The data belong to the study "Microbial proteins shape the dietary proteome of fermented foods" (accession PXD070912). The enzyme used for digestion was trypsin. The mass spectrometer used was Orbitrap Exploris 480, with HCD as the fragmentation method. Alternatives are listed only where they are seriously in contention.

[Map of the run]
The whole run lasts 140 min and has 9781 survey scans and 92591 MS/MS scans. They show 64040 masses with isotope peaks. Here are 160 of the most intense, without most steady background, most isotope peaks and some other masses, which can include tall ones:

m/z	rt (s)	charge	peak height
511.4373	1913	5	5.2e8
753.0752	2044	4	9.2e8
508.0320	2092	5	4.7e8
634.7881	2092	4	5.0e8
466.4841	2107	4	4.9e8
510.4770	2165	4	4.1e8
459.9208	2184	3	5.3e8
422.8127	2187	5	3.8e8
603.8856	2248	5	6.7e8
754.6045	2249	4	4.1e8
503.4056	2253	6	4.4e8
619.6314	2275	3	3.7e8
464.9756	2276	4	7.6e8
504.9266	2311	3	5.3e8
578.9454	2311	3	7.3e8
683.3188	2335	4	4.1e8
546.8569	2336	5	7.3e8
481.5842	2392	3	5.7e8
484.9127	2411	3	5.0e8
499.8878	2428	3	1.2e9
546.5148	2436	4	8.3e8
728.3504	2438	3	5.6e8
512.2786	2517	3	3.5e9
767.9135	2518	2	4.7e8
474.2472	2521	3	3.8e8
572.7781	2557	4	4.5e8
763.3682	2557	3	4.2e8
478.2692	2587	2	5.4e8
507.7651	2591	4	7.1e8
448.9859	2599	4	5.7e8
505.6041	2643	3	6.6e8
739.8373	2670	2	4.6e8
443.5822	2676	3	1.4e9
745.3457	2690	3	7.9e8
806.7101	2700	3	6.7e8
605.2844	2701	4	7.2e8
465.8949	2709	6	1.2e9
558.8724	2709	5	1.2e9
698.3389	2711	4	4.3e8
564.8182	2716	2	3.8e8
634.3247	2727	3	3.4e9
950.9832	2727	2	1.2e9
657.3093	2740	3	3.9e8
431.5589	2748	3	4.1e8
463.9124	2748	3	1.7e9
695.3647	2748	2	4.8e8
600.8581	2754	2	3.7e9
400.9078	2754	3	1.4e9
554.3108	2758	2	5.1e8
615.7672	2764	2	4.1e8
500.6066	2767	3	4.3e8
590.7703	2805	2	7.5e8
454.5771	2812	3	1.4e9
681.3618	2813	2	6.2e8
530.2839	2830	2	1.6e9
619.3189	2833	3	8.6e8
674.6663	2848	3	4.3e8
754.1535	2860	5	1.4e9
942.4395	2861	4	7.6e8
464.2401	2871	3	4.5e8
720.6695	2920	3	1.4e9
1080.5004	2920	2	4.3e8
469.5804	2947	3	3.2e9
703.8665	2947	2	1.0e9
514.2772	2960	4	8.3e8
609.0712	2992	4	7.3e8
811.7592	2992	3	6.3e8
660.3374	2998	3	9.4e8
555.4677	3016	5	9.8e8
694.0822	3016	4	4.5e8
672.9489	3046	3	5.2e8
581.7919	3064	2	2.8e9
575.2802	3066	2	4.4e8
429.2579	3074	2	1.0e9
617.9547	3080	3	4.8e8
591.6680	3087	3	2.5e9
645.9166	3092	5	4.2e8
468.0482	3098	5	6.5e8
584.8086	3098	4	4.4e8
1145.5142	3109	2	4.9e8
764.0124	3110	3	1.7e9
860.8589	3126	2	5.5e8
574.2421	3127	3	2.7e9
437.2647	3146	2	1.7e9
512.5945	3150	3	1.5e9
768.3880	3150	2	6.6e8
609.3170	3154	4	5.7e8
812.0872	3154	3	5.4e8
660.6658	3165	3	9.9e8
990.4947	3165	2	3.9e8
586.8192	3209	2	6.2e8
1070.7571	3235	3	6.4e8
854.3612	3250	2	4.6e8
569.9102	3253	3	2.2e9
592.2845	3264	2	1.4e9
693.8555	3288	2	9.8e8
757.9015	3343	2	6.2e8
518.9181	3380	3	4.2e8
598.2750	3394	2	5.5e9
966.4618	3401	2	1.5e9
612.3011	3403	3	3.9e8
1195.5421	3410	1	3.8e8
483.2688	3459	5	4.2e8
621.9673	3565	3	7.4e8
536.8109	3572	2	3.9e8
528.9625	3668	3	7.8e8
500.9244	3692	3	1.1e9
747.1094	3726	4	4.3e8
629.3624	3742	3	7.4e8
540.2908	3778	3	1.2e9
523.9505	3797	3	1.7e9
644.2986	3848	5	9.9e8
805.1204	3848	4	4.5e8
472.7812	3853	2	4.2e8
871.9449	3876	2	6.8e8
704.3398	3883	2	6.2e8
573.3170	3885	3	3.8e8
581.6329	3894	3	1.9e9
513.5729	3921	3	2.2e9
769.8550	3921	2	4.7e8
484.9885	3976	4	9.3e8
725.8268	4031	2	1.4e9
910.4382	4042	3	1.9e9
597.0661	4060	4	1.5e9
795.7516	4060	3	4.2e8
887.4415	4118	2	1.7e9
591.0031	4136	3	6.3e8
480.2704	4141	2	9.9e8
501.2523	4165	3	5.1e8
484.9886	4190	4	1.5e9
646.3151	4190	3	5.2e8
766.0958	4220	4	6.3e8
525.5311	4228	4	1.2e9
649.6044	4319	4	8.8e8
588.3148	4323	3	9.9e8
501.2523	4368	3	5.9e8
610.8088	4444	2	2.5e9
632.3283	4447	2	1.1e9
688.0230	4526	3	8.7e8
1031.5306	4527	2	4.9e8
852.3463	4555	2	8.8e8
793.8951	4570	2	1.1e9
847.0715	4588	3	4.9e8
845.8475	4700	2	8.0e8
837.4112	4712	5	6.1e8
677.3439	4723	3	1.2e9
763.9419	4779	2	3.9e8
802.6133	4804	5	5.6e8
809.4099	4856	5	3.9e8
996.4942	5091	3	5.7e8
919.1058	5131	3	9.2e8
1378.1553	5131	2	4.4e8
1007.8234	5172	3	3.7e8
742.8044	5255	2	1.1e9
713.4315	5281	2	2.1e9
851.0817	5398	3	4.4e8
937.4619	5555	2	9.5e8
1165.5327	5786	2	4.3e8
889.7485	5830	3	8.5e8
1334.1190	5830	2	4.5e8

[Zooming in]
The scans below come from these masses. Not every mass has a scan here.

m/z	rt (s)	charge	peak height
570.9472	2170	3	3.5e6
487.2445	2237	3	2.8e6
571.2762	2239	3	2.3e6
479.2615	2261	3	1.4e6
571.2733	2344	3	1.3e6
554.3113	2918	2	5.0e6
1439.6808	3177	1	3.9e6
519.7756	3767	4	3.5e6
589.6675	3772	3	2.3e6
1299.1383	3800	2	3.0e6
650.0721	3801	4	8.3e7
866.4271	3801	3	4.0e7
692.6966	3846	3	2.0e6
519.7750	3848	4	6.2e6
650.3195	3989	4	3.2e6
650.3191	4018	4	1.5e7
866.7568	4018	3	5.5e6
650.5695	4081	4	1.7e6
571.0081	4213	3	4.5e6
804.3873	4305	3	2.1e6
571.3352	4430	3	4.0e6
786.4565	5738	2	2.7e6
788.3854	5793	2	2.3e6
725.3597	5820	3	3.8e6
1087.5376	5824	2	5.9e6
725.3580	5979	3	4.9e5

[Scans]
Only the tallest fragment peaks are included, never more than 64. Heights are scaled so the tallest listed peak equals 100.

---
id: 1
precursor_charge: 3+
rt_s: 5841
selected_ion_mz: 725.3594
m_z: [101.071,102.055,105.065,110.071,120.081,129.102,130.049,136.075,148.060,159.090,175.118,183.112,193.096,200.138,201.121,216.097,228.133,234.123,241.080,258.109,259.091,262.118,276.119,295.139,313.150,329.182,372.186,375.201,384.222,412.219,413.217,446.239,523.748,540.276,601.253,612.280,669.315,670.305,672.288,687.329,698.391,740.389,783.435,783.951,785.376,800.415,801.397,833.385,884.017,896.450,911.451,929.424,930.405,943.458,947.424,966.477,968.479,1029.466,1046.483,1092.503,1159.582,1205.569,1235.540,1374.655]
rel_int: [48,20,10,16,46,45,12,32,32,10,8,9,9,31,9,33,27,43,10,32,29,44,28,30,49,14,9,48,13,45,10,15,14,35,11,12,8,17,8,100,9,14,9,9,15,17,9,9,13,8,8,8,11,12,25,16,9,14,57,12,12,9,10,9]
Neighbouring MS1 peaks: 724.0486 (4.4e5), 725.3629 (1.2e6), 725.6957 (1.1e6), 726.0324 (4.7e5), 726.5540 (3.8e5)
Proposed sequence: NFLAGSQDNVISQIPSQVQE
Estimated probability: 99%
Other contenders: none
Interpreted peaks:
101.071	Imm-Q
102.055	Imm-E
120.081	Imm-F
130.049	y1-18
148.060	y1
183.112	IS-18 internal
200.138	QV-28 internal
201.121	IS internal
216.097	SQ internal
228.133	QV internal
234.123	a2
258.109	y2-18
259.091	y2-17
262.118	b2
276.119	y2
295.139	PSQ-18 internal
313.150	PSQ internal
329.182	ISQ internal
375.201	b3
412.219	PSQV internal
446.239	b4
540.276	PSQVQ internal
669.315	y6-18
670.305	y6-17
687.329	y6
800.415	y7
833.385	b8
911.451	y8-17
930.405	b9-17
947.424	b9
1029.466	b10-17
1046.483	b10
1159.582	b11
1374.655	b13

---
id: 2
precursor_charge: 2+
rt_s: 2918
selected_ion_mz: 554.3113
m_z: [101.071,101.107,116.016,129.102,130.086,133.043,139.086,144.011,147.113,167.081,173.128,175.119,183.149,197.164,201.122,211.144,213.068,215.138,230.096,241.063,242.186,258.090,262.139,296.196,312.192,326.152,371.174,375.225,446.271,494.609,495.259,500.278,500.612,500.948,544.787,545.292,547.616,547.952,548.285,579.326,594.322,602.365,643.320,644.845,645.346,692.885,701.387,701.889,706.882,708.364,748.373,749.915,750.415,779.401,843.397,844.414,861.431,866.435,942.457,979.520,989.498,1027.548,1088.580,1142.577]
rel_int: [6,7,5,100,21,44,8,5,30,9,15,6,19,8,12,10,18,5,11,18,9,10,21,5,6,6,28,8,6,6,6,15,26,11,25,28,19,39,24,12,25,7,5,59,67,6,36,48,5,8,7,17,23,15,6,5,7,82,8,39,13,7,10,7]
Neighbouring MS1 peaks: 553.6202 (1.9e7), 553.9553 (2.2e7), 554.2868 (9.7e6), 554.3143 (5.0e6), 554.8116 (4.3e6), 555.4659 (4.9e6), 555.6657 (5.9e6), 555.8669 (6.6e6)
Proposed sequence: KISAIVN[Ammonia-loss]HDK
Estimated probability: 70%
Other contenders: none
Interpreted peaks:
101.107	a1
129.102	y1-18
130.086	y1-17
147.113	y1
242.186	b2
262.139	y2
312.192	b3-17
708.364	y6
779.401	y7
866.435	y8
979.520	y9

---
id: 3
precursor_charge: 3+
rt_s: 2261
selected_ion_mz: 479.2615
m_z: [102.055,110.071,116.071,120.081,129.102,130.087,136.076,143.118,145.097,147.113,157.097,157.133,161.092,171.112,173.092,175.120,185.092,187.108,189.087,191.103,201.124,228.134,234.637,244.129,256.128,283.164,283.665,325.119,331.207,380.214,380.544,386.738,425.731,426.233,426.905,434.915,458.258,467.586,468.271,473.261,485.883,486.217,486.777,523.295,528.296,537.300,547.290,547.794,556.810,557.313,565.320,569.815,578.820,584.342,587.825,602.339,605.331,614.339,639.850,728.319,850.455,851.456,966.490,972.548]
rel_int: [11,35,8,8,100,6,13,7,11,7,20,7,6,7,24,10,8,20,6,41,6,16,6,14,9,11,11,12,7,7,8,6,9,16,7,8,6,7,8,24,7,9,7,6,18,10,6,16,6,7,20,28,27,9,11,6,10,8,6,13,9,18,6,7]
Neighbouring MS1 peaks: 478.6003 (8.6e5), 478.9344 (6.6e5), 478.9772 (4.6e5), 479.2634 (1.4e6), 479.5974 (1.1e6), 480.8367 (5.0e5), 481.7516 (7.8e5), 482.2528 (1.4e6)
Proposed sequence: DVKRTTVTATTATA
Estimated probability: 90%
Other contenders: none
Interpreted peaks:
173.092	y2-18
187.108	a2
191.103	y2
244.129	y3-18
473.261	parent-18(3+)
486.777	b9(2+)
528.296	b10-18(2+)
537.300	b10(2+)
578.820	b11-18(2+)
587.825	b11(2+)
602.339	y12-18(2+)
614.339	b12-18(2+)
972.548	b9
Another precursor seems to contribute: GVAIKDPSTPHGVR/3 at m/z 478.60, with b2 157.097, y1 175.120, b3 228.134, y3 331.207, y4 468.271, y5 565.320, b6 584.342, y8 850.455

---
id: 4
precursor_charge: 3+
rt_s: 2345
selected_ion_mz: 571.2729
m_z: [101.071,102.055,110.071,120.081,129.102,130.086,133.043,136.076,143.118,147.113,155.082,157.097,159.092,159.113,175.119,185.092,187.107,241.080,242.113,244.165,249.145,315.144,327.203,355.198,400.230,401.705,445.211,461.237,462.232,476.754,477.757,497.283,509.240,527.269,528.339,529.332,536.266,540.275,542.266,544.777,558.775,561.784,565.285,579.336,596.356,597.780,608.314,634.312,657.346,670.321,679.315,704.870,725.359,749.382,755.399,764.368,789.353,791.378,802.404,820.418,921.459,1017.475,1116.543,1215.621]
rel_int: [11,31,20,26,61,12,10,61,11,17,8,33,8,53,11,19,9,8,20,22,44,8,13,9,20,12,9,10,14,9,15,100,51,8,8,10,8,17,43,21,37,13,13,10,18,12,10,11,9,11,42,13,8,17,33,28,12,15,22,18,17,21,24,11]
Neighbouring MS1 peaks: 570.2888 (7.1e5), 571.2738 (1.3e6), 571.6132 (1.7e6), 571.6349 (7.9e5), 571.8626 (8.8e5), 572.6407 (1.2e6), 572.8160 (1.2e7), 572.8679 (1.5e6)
Proposed sequence: SPGIYN[Deamidated]SATADNKTGSK
Estimated probability: 98%
Other contenders: none
Interpreted peaks:
129.102	y1-18
130.086	y1-17
136.076	Imm-Y
147.113	y1
157.097	a2
185.092	b2
242.113	b3
327.203	a4
355.198	b4
401.705	y8-18(2+)
461.237	y9(2+)
540.275	y11(2+)
542.266	y16(3+)
597.780	y12(2+)
679.315	y13(2+)
749.382	y7
764.368	y15(2+)
802.404	y8-18
820.418	y8
921.459	y9

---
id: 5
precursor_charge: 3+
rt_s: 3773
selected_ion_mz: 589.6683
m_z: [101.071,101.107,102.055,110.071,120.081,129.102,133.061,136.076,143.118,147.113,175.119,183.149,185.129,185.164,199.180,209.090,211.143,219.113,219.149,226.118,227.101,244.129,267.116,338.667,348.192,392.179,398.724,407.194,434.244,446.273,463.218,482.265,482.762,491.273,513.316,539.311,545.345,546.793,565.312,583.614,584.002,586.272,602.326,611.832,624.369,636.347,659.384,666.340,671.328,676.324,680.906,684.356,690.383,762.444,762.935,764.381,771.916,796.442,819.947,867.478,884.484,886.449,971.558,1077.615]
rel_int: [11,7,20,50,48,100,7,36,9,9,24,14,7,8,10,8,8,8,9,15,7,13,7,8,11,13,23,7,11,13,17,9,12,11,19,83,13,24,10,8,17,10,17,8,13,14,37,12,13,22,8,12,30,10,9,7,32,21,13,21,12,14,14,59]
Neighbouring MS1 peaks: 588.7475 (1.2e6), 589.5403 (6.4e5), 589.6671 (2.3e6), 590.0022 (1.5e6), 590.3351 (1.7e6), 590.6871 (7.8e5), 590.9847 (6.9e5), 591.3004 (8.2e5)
Proposed sequence: KDYLAVPIAHNVSLAR
Estimated probability: 99%
Other contenders: none
Interpreted peaks:
101.107	a1
110.071	Imm-H
136.076	Imm-Y
175.119	y1
183.149	PI-28 internal
185.129	LA internal
211.143	PI internal
226.118	b2-18
227.101	b2-17
244.129	b2
348.192	YLA internal
392.179	DYL internal
398.724	y7(2+)
407.194	b3
434.244	y8(2+)
446.273	y4
463.218	DYLA internal
539.311	y10(2+)
545.345	y5
611.832	b11(2+)
624.369	y12(2+)
659.384	y6
680.906	y13(2+)
690.383	b6
762.444	y14(2+)
796.442	y7
819.947	y15(2+)
867.478	y8
971.558	b9
1077.615	y10

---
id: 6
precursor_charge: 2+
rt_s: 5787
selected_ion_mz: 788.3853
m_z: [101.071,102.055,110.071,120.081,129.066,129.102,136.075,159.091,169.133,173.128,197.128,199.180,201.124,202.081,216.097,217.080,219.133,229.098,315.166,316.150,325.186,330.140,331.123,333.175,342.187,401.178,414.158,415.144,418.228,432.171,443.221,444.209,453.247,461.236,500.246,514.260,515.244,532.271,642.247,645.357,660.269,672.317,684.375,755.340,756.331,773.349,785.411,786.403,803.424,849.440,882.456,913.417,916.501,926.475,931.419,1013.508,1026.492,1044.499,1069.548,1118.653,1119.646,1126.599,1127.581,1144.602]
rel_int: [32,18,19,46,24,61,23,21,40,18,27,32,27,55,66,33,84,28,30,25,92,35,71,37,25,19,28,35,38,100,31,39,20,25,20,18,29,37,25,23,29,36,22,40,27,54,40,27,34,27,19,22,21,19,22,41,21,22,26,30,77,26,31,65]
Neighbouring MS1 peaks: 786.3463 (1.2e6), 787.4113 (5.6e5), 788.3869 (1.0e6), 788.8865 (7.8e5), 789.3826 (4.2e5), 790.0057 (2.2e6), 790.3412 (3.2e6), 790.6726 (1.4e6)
Proposed sequence: TNDTPMIGTLAGANSL
Estimated probability: 99%
Other contenders: none
Interpreted peaks:
101.071	AG-28 internal
129.066	AG internal
201.124	y2-18
202.081	NS internal
216.097	b2
217.080	DT internal
219.133	y2
229.098	PM internal
315.166	y3-18
316.150	y3-17
330.140	GANS internal
331.123	b3
333.175	y3
414.158	b4-18
415.144	b4-17
432.171	b4
443.221	y5-18
444.209	y5-17
461.236	y5
514.260	y6-18
515.244	y6-17
532.271	y6
642.247	b6-18
645.357	y7
660.269	b6
755.340	b7-18
773.349	b7
785.411	y9-18
786.403	y9-17
803.424	y9
916.501	y10
931.419	b9
1026.492	b10-18
1044.499	b10
1126.599	y12-18
1127.581	y12-17
1144.602	y12

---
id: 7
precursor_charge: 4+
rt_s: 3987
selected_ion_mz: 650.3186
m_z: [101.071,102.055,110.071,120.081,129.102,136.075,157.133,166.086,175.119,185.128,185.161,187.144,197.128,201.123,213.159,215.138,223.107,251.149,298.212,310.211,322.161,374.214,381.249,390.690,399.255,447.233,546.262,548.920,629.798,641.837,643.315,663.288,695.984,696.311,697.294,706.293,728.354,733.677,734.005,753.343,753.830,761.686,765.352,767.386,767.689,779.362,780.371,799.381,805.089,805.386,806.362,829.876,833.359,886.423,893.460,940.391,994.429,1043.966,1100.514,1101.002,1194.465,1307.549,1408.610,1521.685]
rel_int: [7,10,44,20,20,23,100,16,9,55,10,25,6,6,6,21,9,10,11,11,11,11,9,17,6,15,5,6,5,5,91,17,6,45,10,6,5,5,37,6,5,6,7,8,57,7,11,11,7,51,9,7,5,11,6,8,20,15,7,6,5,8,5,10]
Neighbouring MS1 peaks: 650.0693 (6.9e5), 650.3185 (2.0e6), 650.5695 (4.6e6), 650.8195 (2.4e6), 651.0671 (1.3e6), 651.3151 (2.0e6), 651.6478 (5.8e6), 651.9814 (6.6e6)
Proposed sequence: AILTLVNNDDRDSYN[Deamidated]LHPGDAQR
Estimated probability: 80%
Other contenders: AILTLVN[Deamidated]NDDRDSYNLHPGDAQR, 5%; AILTLVNN[Deamidated]DDRDSYNLHPGDAQR, 5%
Interpreted peaks for the leading candidate:
101.071	Imm-Q
110.071	Imm-H
136.075	Imm-Y
157.133	a2
175.119	y1
185.128	b2
187.144	LT-28 internal
197.128	LT-18 internal
213.159	LV internal
215.138	LT internal
251.149	LH internal
298.212	b3
322.161	y6(2+)
374.214	y3
381.249	b4-18
390.690	y7(2+)
447.233	y8(2+)
546.262	y5
548.920	y14(3+)
629.798	y11(2+)
643.315	y6
663.288	y17(3+)
696.311	y18(3+)
734.005	y19(3+)
765.352	y13(2+)
767.689	y20(3+)
780.371	y7
805.386	y21(3+)
893.460	y8
994.429	y17(2+)
1043.966	y18(2+)
1100.514	y19(2+)

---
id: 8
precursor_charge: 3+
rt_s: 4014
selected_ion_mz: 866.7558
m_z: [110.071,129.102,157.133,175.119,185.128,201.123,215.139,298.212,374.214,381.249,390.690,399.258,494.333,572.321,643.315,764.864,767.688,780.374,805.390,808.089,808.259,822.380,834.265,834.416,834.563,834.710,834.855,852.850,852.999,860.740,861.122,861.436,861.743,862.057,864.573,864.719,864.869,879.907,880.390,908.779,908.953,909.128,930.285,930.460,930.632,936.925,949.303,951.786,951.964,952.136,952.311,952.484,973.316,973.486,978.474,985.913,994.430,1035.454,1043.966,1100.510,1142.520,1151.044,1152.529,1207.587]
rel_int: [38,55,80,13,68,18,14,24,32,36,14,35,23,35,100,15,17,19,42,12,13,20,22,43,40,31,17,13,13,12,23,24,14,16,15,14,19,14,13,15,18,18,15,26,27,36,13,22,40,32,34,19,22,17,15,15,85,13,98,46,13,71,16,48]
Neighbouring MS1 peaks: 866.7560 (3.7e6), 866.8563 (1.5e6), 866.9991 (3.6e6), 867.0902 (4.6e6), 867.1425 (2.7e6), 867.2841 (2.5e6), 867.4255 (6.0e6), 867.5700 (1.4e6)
Proposed sequence: AILTLVN[Deamidated]NDDRDSYNLHPGDAQR
Estimated probability: 90%
Other contenders: AILTLVNN[Deamidated]DDRDSYNLHPGDAQR, 5%
Interpreted peaks for the leading candidate:
110.071	Imm-H
157.133	a2
175.119	y1
185.128	b2
215.139	LT internal
298.212	b3
374.214	y3
381.249	b4-18
390.690	y7(2+)
399.258	b4
494.333	b5-18
643.315	y6
764.864	y13(2+)
767.688	y20(3+)
780.374	y7
822.380	y14(2+)
936.925	y16(2+)
978.474	b17(2+)
985.913	y17-17(2+)
994.430	y17(2+)
1035.454	y18-17(2+)
1043.966	y18(2+)
1100.510	y19(2+)
1142.520	y20-17(2+)

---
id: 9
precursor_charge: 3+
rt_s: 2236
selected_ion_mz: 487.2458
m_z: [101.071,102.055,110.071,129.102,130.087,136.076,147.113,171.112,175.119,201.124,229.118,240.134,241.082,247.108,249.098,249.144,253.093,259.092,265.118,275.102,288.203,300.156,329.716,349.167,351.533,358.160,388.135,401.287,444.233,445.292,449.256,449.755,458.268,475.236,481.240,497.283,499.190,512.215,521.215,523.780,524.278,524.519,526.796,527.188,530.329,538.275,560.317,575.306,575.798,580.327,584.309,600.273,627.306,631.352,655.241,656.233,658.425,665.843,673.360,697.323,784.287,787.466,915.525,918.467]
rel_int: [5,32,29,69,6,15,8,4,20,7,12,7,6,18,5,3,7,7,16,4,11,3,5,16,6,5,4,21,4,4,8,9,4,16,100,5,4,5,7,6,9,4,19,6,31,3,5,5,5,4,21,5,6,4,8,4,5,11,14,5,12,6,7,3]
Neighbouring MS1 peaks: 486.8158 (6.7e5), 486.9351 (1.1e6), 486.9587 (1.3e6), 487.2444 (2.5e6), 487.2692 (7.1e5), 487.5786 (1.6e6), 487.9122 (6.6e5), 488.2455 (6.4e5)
Proposed sequence: EYDHQEKELIR
Estimated probability: 99%
Other contenders: none
Interpreted peaks:
101.071	Imm-Q
102.055	a1
110.071	Imm-H
136.076	Imm-Y
175.119	y1
253.093	DH internal
265.118	a2
275.102	b2-18
288.203	y2
329.716	y5(2+)
351.533	y8(3+)
401.287	y3
449.256	y7-18(2+)
449.755	y7-17(2+)
458.268	y7(2+)
481.240	parent-18(3+)
521.215	b8-18(2+)
526.796	y8(2+)
527.188	b4-18
530.329	y4
575.306	y9-18(2+)
575.798	y9-17(2+)
584.309	y9(2+)
655.241	b5-18
656.233	b5-17
658.425	y5
665.843	y10(2+)
784.287	b6-18
787.466	y6
915.525	y7
Another precursor seems to contribute: LGELKESAADAAKR/3 at m/z 486.94, with b2 171.112, b3 300.156, y5 560.317, y6 631.352, y9 918.467

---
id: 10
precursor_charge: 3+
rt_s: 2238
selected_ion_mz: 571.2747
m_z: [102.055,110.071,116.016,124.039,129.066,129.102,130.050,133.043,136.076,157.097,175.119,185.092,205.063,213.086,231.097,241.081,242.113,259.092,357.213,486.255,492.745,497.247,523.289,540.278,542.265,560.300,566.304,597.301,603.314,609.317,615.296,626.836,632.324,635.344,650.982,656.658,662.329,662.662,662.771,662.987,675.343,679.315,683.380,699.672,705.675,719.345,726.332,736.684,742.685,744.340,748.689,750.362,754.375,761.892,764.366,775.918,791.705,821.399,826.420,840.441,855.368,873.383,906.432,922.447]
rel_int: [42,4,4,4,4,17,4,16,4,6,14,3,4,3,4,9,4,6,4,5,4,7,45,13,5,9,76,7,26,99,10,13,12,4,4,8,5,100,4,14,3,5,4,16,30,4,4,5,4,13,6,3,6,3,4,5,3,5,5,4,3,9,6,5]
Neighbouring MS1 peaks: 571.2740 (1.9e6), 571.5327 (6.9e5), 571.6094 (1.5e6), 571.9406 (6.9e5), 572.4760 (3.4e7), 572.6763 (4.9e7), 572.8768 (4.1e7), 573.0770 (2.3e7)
Same precursor as scan 4, but 2 min earlier. A modification may sit on another residue here, which would move the fragments between the two sites. Shared peaks include that scan's b2, b3, y13(2+), y15(2+) and y16(3+).
Proposed sequence: SPGIYNSATADN[Deamidated]KTGSK
Estimated probability: 80%
Other contenders: none
Interpreted peaks:
129.102	y1-18
136.076	Imm-Y
157.097	a2
185.092	b2
242.113	b3
497.247	y10(2+)
542.265	y16(3+)
679.315	y13(2+)
750.362	y7
764.366	y15(2+)
821.399	y8
922.447	y9

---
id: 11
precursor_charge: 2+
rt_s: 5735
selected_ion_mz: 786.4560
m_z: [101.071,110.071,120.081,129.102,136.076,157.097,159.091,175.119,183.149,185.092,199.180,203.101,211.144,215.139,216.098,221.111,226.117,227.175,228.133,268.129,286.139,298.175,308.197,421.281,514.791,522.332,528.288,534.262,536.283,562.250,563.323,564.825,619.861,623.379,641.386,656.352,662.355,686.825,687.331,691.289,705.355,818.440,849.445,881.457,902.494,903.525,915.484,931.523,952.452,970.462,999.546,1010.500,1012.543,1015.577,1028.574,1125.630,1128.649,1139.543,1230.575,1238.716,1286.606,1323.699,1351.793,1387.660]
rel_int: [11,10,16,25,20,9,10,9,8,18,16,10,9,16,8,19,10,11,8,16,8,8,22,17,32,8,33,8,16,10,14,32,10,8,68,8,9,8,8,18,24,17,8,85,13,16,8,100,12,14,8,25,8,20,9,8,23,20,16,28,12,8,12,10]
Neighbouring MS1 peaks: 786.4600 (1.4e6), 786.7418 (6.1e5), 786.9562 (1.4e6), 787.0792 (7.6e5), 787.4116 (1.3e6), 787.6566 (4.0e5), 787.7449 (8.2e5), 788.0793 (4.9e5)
Proposed sequence: ILGGKADYLPPILTT
Estimated probability: 99%
Other contenders: none
Interpreted peaks:
136.076	Imm-Y
199.180	a2
203.101	y2-18
221.111	y2
227.175	b2
228.133	LGG internal
308.197	LPP internal
421.281	LPPI internal
514.791	b10(2+)
563.323	b11(2+)
619.861	b12(2+)
623.379	y6-18
641.386	y6
818.440	b8
903.525	a9
931.523	b9
1028.574	b10
1125.630	b11
1238.716	b12
1351.793	b13

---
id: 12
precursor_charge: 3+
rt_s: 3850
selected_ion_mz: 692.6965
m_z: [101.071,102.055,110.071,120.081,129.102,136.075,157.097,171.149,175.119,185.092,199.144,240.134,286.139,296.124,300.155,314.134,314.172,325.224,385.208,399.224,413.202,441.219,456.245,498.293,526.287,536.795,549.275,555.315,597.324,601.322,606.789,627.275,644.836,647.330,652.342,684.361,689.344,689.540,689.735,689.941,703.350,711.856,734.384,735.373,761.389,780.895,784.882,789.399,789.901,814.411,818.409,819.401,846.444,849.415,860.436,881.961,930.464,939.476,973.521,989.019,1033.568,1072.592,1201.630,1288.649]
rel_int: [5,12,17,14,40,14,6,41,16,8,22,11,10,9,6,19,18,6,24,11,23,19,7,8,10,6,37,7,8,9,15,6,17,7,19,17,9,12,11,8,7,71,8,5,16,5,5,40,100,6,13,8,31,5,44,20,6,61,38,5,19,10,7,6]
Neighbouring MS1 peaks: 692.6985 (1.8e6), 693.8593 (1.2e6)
Proposed sequence: VVDALGVPIDGRGALSDHER
Estimated probability: 99%
Other contenders: none
Interpreted peaks:
102.055	Imm-E
110.071	Imm-H
129.102	GV-28 internal
157.097	GV internal
171.149	a2
175.119	y1
199.144	b2
286.139	VDA internal
300.155	DAL internal
314.172	b3
385.208	b4
399.224	VDAL internal
441.219	y3
498.293	b5
549.275	y10(2+)
555.315	b6
606.789	y11(2+)
703.350	y13-17(2+)
711.856	y13(2+)
761.389	y14(2+)
780.895	y15-18(2+)
789.901	y15(2+)
846.444	y16(2+)
881.961	y17(2+)
930.464	y18-18(2+)
939.476	y18(2+)
989.019	y19(2+)

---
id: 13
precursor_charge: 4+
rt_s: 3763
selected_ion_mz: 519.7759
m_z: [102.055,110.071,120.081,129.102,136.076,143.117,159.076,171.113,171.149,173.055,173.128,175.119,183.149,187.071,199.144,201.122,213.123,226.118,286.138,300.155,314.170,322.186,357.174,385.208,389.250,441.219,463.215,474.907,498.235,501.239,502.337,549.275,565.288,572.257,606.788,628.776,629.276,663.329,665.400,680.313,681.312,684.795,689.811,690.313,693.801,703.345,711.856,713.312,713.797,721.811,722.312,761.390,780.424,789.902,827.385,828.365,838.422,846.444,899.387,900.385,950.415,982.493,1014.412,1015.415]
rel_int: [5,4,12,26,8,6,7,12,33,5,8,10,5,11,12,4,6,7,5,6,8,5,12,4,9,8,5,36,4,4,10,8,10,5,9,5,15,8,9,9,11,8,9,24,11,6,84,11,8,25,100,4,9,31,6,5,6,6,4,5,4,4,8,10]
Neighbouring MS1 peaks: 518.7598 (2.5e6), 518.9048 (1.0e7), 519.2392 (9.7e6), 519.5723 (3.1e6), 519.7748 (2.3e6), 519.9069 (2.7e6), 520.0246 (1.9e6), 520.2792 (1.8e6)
Same neutral mass as scan 12, at another charge. The peaks in common include scan 12's y1, y3, y10(2+), y11(2+), y13(2+), y14(2+), y15(2+) and y16(2+).
Proposed sequence: VVDALGVPIDGRGALSDHER
Estimated probability: 99%
Other contenders: none
Interpreted peaks:
102.055	Imm-E
110.071	Imm-H
171.149	a2
175.119	y1
199.144	b2
286.138	VDA internal
300.155	DAL internal
314.170	b3
357.174	DALG internal
385.208	b4
441.219	y3
474.907	y13(3+)
549.275	y10(2+)
606.788	y11(2+)
663.329	y12(2+)
703.345	y13-17(2+)
711.856	y13(2+)
761.390	y14(2+)
789.902	y15(2+)
846.444	y16(2+)

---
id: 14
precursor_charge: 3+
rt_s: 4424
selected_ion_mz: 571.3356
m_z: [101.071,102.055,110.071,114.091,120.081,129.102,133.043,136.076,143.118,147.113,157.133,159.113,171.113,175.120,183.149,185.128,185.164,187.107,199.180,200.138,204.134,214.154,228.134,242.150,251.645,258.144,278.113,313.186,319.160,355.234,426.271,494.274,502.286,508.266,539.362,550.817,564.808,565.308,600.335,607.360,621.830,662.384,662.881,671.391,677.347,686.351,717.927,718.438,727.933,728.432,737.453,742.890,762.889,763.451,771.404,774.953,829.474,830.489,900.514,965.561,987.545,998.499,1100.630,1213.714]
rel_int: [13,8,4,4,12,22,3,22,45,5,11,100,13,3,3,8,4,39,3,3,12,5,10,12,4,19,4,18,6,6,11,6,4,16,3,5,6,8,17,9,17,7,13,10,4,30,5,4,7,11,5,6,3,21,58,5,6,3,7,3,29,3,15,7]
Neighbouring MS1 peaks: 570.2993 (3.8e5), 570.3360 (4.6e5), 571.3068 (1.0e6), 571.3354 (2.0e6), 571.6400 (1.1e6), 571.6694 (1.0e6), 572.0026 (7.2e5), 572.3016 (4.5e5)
Proposed sequence: SVALQLISATKPLAN[Deamidated]GK
Estimated probability: 99%
Other contenders: none
Interpreted peaks:
101.071	Imm-Q
129.102	y1-18
143.118	VA-28 internal
147.113	y1
157.133	AL-28 internal
159.113	a2
171.113	VA internal
185.128	AL internal
187.107	b2
204.134	y2
214.154	LQ-28 internal
242.150	LQ internal
258.144	b3
313.186	ALQ internal
319.160	y3
355.234	LQL internal
426.271	ALQL internal
494.274	y10(2+)
550.817	y11(2+)
600.335	y6
607.360	y12(2+)
662.384	y13-18(2+)
662.881	y13-17(2+)
671.391	y13(2+)
727.933	y14(2+)
728.432	y7
763.451	y15(2+)
829.474	y8
900.514	y9
987.545	y10
1100.630	y11
1213.714	y12

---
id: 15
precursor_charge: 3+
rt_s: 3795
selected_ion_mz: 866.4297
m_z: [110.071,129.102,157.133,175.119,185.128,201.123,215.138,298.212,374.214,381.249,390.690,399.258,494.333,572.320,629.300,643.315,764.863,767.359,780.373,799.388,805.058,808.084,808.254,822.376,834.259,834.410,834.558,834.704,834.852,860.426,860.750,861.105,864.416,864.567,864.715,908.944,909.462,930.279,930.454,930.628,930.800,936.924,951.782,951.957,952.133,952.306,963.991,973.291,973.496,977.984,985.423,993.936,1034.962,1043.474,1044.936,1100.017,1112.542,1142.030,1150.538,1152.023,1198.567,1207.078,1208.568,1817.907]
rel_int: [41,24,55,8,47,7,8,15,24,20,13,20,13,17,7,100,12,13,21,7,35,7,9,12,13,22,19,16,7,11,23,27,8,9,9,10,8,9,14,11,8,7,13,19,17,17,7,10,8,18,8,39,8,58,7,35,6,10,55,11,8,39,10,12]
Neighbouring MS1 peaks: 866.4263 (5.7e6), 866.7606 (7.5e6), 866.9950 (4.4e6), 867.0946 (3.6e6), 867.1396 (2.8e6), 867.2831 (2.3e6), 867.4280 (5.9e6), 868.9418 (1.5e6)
Relative to scan 8, this peptide measures about 0.98 Da lighter. The peaks in common include that scan's y1, y3, y6, y7, y7(2+), y13(2+), y14(2+) and y16(2+). Shifted by that mass, divided by the ion's charge: that scan's b17(2+) to 977.984, y17(2+) to 993.936, y18(2+) to 1043.474, y19(2+) to 1100.017, y20(3+) to 767.359.
Proposed sequence: AILTLVNNDDRDSYNLHPGDAQR
Estimated probability: 99%
Other contenders: none
Interpreted peaks:
110.071	Imm-H
157.133	a2
175.119	y1
185.128	b2
215.138	LT internal
298.212	b3
374.214	y3
381.249	b4-18
390.690	y7(2+)
399.258	b4
494.333	b5-18
629.300	y11(2+)
643.315	y6
764.863	y13(2+)
767.359	y20(3+)
780.373	y7
805.058	y21(3+)
822.376	y14(2+)
860.426	parent-18(3+)
860.750	parent-17(3+)
909.462	b16(2+)
936.924	y16(2+)
977.984	b17(2+)
985.423	y17-17(2+)
993.936	y17(2+)
1034.962	y18-17(2+)
1043.474	y18(2+)
1100.017	y19(2+)
1112.542	b20(2+)
1142.030	y20-17(2+)
1150.538	y20(2+)
1198.567	y21-17(2+)
1207.078	y21(2+)
1817.907	b16

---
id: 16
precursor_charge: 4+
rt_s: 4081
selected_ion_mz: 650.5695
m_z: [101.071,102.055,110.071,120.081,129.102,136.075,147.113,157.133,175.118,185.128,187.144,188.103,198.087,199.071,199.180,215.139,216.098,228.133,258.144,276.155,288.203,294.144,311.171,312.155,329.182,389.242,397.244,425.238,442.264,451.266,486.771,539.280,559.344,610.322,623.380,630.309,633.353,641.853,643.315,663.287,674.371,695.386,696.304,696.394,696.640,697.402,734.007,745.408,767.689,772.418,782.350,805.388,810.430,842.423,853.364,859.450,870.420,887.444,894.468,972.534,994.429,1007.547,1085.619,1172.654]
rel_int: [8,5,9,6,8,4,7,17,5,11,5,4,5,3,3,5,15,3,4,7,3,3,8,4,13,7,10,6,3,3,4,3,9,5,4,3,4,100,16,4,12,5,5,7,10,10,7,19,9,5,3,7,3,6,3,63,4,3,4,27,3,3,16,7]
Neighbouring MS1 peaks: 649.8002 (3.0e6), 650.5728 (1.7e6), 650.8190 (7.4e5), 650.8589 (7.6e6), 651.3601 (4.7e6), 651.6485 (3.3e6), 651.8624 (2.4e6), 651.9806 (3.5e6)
Proposed sequence: not identified

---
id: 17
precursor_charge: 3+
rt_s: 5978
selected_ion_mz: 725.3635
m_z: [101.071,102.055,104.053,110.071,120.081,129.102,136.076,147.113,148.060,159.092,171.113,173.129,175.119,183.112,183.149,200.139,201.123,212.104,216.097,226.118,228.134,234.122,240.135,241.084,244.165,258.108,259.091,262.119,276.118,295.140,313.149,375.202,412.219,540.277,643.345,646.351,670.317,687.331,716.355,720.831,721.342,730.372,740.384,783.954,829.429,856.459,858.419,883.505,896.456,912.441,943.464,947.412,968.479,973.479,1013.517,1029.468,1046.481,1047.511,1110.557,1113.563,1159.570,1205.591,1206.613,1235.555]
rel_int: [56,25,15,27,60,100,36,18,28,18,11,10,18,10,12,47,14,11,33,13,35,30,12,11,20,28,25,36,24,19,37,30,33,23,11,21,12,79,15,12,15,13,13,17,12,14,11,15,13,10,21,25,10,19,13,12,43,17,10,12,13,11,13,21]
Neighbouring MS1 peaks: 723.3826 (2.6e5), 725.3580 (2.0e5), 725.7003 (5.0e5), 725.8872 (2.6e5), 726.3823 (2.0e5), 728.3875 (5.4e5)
Same precursor as scan 1, but 2 min later. Shared peaks include scan 1's b2, b3, b9, b10, b11, y1, y2 and y6.
Proposed sequence: NFLAGSQDNVISQIPSQVQE
Estimated probability: 90%
Other contenders: none
Interpreted peaks:
101.071	Imm-Q
102.055	Imm-E
120.081	Imm-F
148.060	y1
216.097	AGS internal
234.122	a2
258.108	y2-18
259.091	y2-17
262.119	b2
276.118	y2
295.140	PSQ-18 internal
313.149	PSQ internal
375.202	b3
412.219	PSQV internal
540.277	PSQVQ internal
687.331	y6
947.412	b9
1029.468	b10-17
1046.481	b10
1159.570	b11

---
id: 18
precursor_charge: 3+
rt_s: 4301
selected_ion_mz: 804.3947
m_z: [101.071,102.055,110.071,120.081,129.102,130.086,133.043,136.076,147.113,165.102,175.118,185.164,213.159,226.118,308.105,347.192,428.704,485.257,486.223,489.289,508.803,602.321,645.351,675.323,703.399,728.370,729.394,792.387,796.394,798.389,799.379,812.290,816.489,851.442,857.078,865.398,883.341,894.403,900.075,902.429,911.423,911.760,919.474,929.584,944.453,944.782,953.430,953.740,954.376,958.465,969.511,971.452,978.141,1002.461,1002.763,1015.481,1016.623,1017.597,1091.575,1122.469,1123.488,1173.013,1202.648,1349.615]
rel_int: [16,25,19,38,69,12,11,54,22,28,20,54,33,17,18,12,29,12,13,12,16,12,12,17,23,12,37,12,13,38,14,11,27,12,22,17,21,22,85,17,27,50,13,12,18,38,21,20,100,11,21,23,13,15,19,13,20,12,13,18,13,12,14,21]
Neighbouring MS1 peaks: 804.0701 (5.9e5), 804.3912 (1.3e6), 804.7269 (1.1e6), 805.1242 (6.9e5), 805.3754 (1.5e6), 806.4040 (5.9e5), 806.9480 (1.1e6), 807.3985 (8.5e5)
Proposed sequence: [Acetyl]-ADESEHTAAPASGESLLDKIAEK
Estimated probability: 90%
Other contenders: none
Interpreted peaks:
102.055	Imm-E
110.071	Imm-H
129.102	y1-18
130.086	y1-17
147.113	y1
347.192	y3
508.803	y9(2+)
645.351	y12(2+)
703.399	y6
728.370	y21(3+)
729.394	y14(2+)
798.389	parent-18(3+)
816.489	y7
883.341	b8
919.474	y18(2+)
954.376	b9
1122.469	b11
1202.648	y11

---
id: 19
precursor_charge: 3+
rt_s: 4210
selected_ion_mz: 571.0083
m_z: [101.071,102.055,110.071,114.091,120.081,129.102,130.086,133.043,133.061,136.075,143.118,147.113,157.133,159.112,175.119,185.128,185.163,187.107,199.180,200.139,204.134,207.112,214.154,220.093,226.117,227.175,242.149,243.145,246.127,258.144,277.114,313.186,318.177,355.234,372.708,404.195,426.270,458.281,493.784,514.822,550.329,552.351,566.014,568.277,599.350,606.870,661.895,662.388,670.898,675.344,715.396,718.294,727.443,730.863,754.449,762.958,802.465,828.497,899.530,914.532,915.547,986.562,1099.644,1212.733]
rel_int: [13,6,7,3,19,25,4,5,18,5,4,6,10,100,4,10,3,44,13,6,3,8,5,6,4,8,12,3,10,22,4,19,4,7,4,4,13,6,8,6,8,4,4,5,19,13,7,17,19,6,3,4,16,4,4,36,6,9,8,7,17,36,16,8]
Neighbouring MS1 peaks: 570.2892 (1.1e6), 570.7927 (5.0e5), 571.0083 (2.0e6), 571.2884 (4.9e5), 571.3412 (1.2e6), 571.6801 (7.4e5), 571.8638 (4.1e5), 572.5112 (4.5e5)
Relative to scan 14, this peptide measures about 0.98 Da lighter. Shared peaks include that scan's b2, b3, y1 and y2. Moved by the same mass: scan 14's y3 to 318.177, y6 to 599.350, y7 to 727.443, y8 to 828.497, y9 to 899.530.
Proposed sequence: SVALQLISATKPLANGK
Estimated probability: 99%
Other contenders: none
Interpreted peaks:
101.071	Imm-Q
129.102	y1-18
130.086	y1-17
147.113	y1
157.133	AL-28 internal
159.112	a2
185.128	AL internal
187.107	b2
199.180	LI-28 internal
204.134	y2
214.154	LQ-28 internal
227.175	LI internal
242.149	LQ internal
258.144	b3
313.186	ALQ internal
318.177	y3
355.234	LQL internal
426.270	ALQL internal
493.784	y10(2+)
550.329	y11(2+)
599.350	y6
606.870	y12(2+)
662.388	y13-17(2+)
670.898	y13(2+)
727.443	y7
754.449	b15(2+)
762.958	y15(2+)
828.497	y8
899.530	y9
986.562	y10
1099.644	y11
1212.733	y12

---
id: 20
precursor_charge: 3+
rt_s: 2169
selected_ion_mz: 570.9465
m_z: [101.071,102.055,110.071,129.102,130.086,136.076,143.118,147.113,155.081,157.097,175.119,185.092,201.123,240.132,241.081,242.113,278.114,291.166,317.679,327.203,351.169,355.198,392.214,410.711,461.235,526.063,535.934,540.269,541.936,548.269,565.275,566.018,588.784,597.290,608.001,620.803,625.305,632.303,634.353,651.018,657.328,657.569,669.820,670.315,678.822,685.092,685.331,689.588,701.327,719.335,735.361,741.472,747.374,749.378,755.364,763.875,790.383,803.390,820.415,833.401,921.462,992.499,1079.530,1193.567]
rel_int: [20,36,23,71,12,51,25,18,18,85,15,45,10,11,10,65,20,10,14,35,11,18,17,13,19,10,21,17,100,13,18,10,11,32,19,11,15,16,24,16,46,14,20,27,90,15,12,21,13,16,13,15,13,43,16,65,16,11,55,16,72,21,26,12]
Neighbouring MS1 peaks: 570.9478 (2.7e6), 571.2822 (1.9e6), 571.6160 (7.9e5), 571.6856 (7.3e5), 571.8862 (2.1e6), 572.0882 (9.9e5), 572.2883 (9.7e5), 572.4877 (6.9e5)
Against scan 4, this peptide measures about 0.98 Da lighter. Shared peaks include that scan's b3, b4, y1, y7, y8, y9, y9(2+) and y11(2+). Shifted by that mass, divided by the ion's charge: that scan's y12(2+) to 597.290, y13(2+) to 678.822, y15(2+) to 763.875, y16(3+) to 541.936.
Proposed sequence: SPGIYNSATADNKTGSK
Estimated probability: 99%
Other contenders: none
Interpreted peaks:
129.102	y1-18
130.086	y1-17
136.076	Imm-Y
147.113	y1
155.081	PG internal
157.097	a2
185.092	b2
242.113	b3
278.114	YN internal
291.166	y3
317.679	y6(2+)
327.203	a4
355.198	b4
392.214	y4
410.711	y8(2+)
461.235	y9(2+)
540.269	y11(2+)
541.936	y16(3+)
565.275	parent-17(3+)
597.290	y12(2+)
632.303	b6
634.353	y6
669.820	y13-18(2+)
670.315	y13-17(2+)
678.822	y13(2+)
701.327	b7-18
719.335	b7
735.361	y14(2+)
749.378	y7
755.364	y15-17(2+)
763.875	y15(2+)
803.390	y8-17
820.415	y8
921.462	y9
992.499	y10
1079.530	y11
1193.567	y12

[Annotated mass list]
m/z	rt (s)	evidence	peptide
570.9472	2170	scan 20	SPGIYNSATADNKTGSK
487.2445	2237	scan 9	EYDHQEKELIR
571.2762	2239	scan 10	SPGIYNSATADN[Deamidated]KTGSK (uncertain)
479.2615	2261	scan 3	DVKRTTVTATTATA
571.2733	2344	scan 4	SPGIYN[Deamidated]SATADNKTGSK
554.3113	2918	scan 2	KISAIVN[Ammonia-loss]HDK (uncertain)
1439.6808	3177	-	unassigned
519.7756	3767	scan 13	VVDALGVPIDGRGALSDHER
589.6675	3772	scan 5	KDYLAVPIAHNVSLAR
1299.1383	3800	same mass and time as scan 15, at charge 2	AILTLVNNDDRDSYNLHPGDAQR
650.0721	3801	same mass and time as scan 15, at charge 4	AILTLVNNDDRDSYNLHPGDAQR
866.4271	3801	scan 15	AILTLVNNDDRDSYNLHPGDAQR
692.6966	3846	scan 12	VVDALGVPIDGRGALSDHER
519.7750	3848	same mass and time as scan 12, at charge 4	VVDALGVPIDGRGALSDHER
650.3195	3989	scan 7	AILTLVNNDDRDSYN[Deamidated]LHPGDAQR (site uncertain)
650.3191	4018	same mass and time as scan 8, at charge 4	AILTLVN[Deamidated]NDDRDSYNLHPGDAQR (site uncertain)
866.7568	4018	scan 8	AILTLVN[Deamidated]NDDRDSYNLHPGDAQR (site uncertain)
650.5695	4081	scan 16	unassigned
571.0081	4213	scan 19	SVALQLISATKPLANGK
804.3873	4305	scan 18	[Acetyl]-ADESEHTAAPASGESLLDKIAEK
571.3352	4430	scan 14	SVALQLISATKPLAN[Deamidated]GK
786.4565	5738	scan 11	ILGGKADYLPPILTT
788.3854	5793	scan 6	TNDTPMIGTLAGANSL
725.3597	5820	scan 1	NFLAGSQDNVISQIPSQVQE
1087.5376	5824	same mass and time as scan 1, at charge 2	NFLAGSQDNVISQIPSQVQE
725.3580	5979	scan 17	NFLAGSQDNVISQIPSQVQE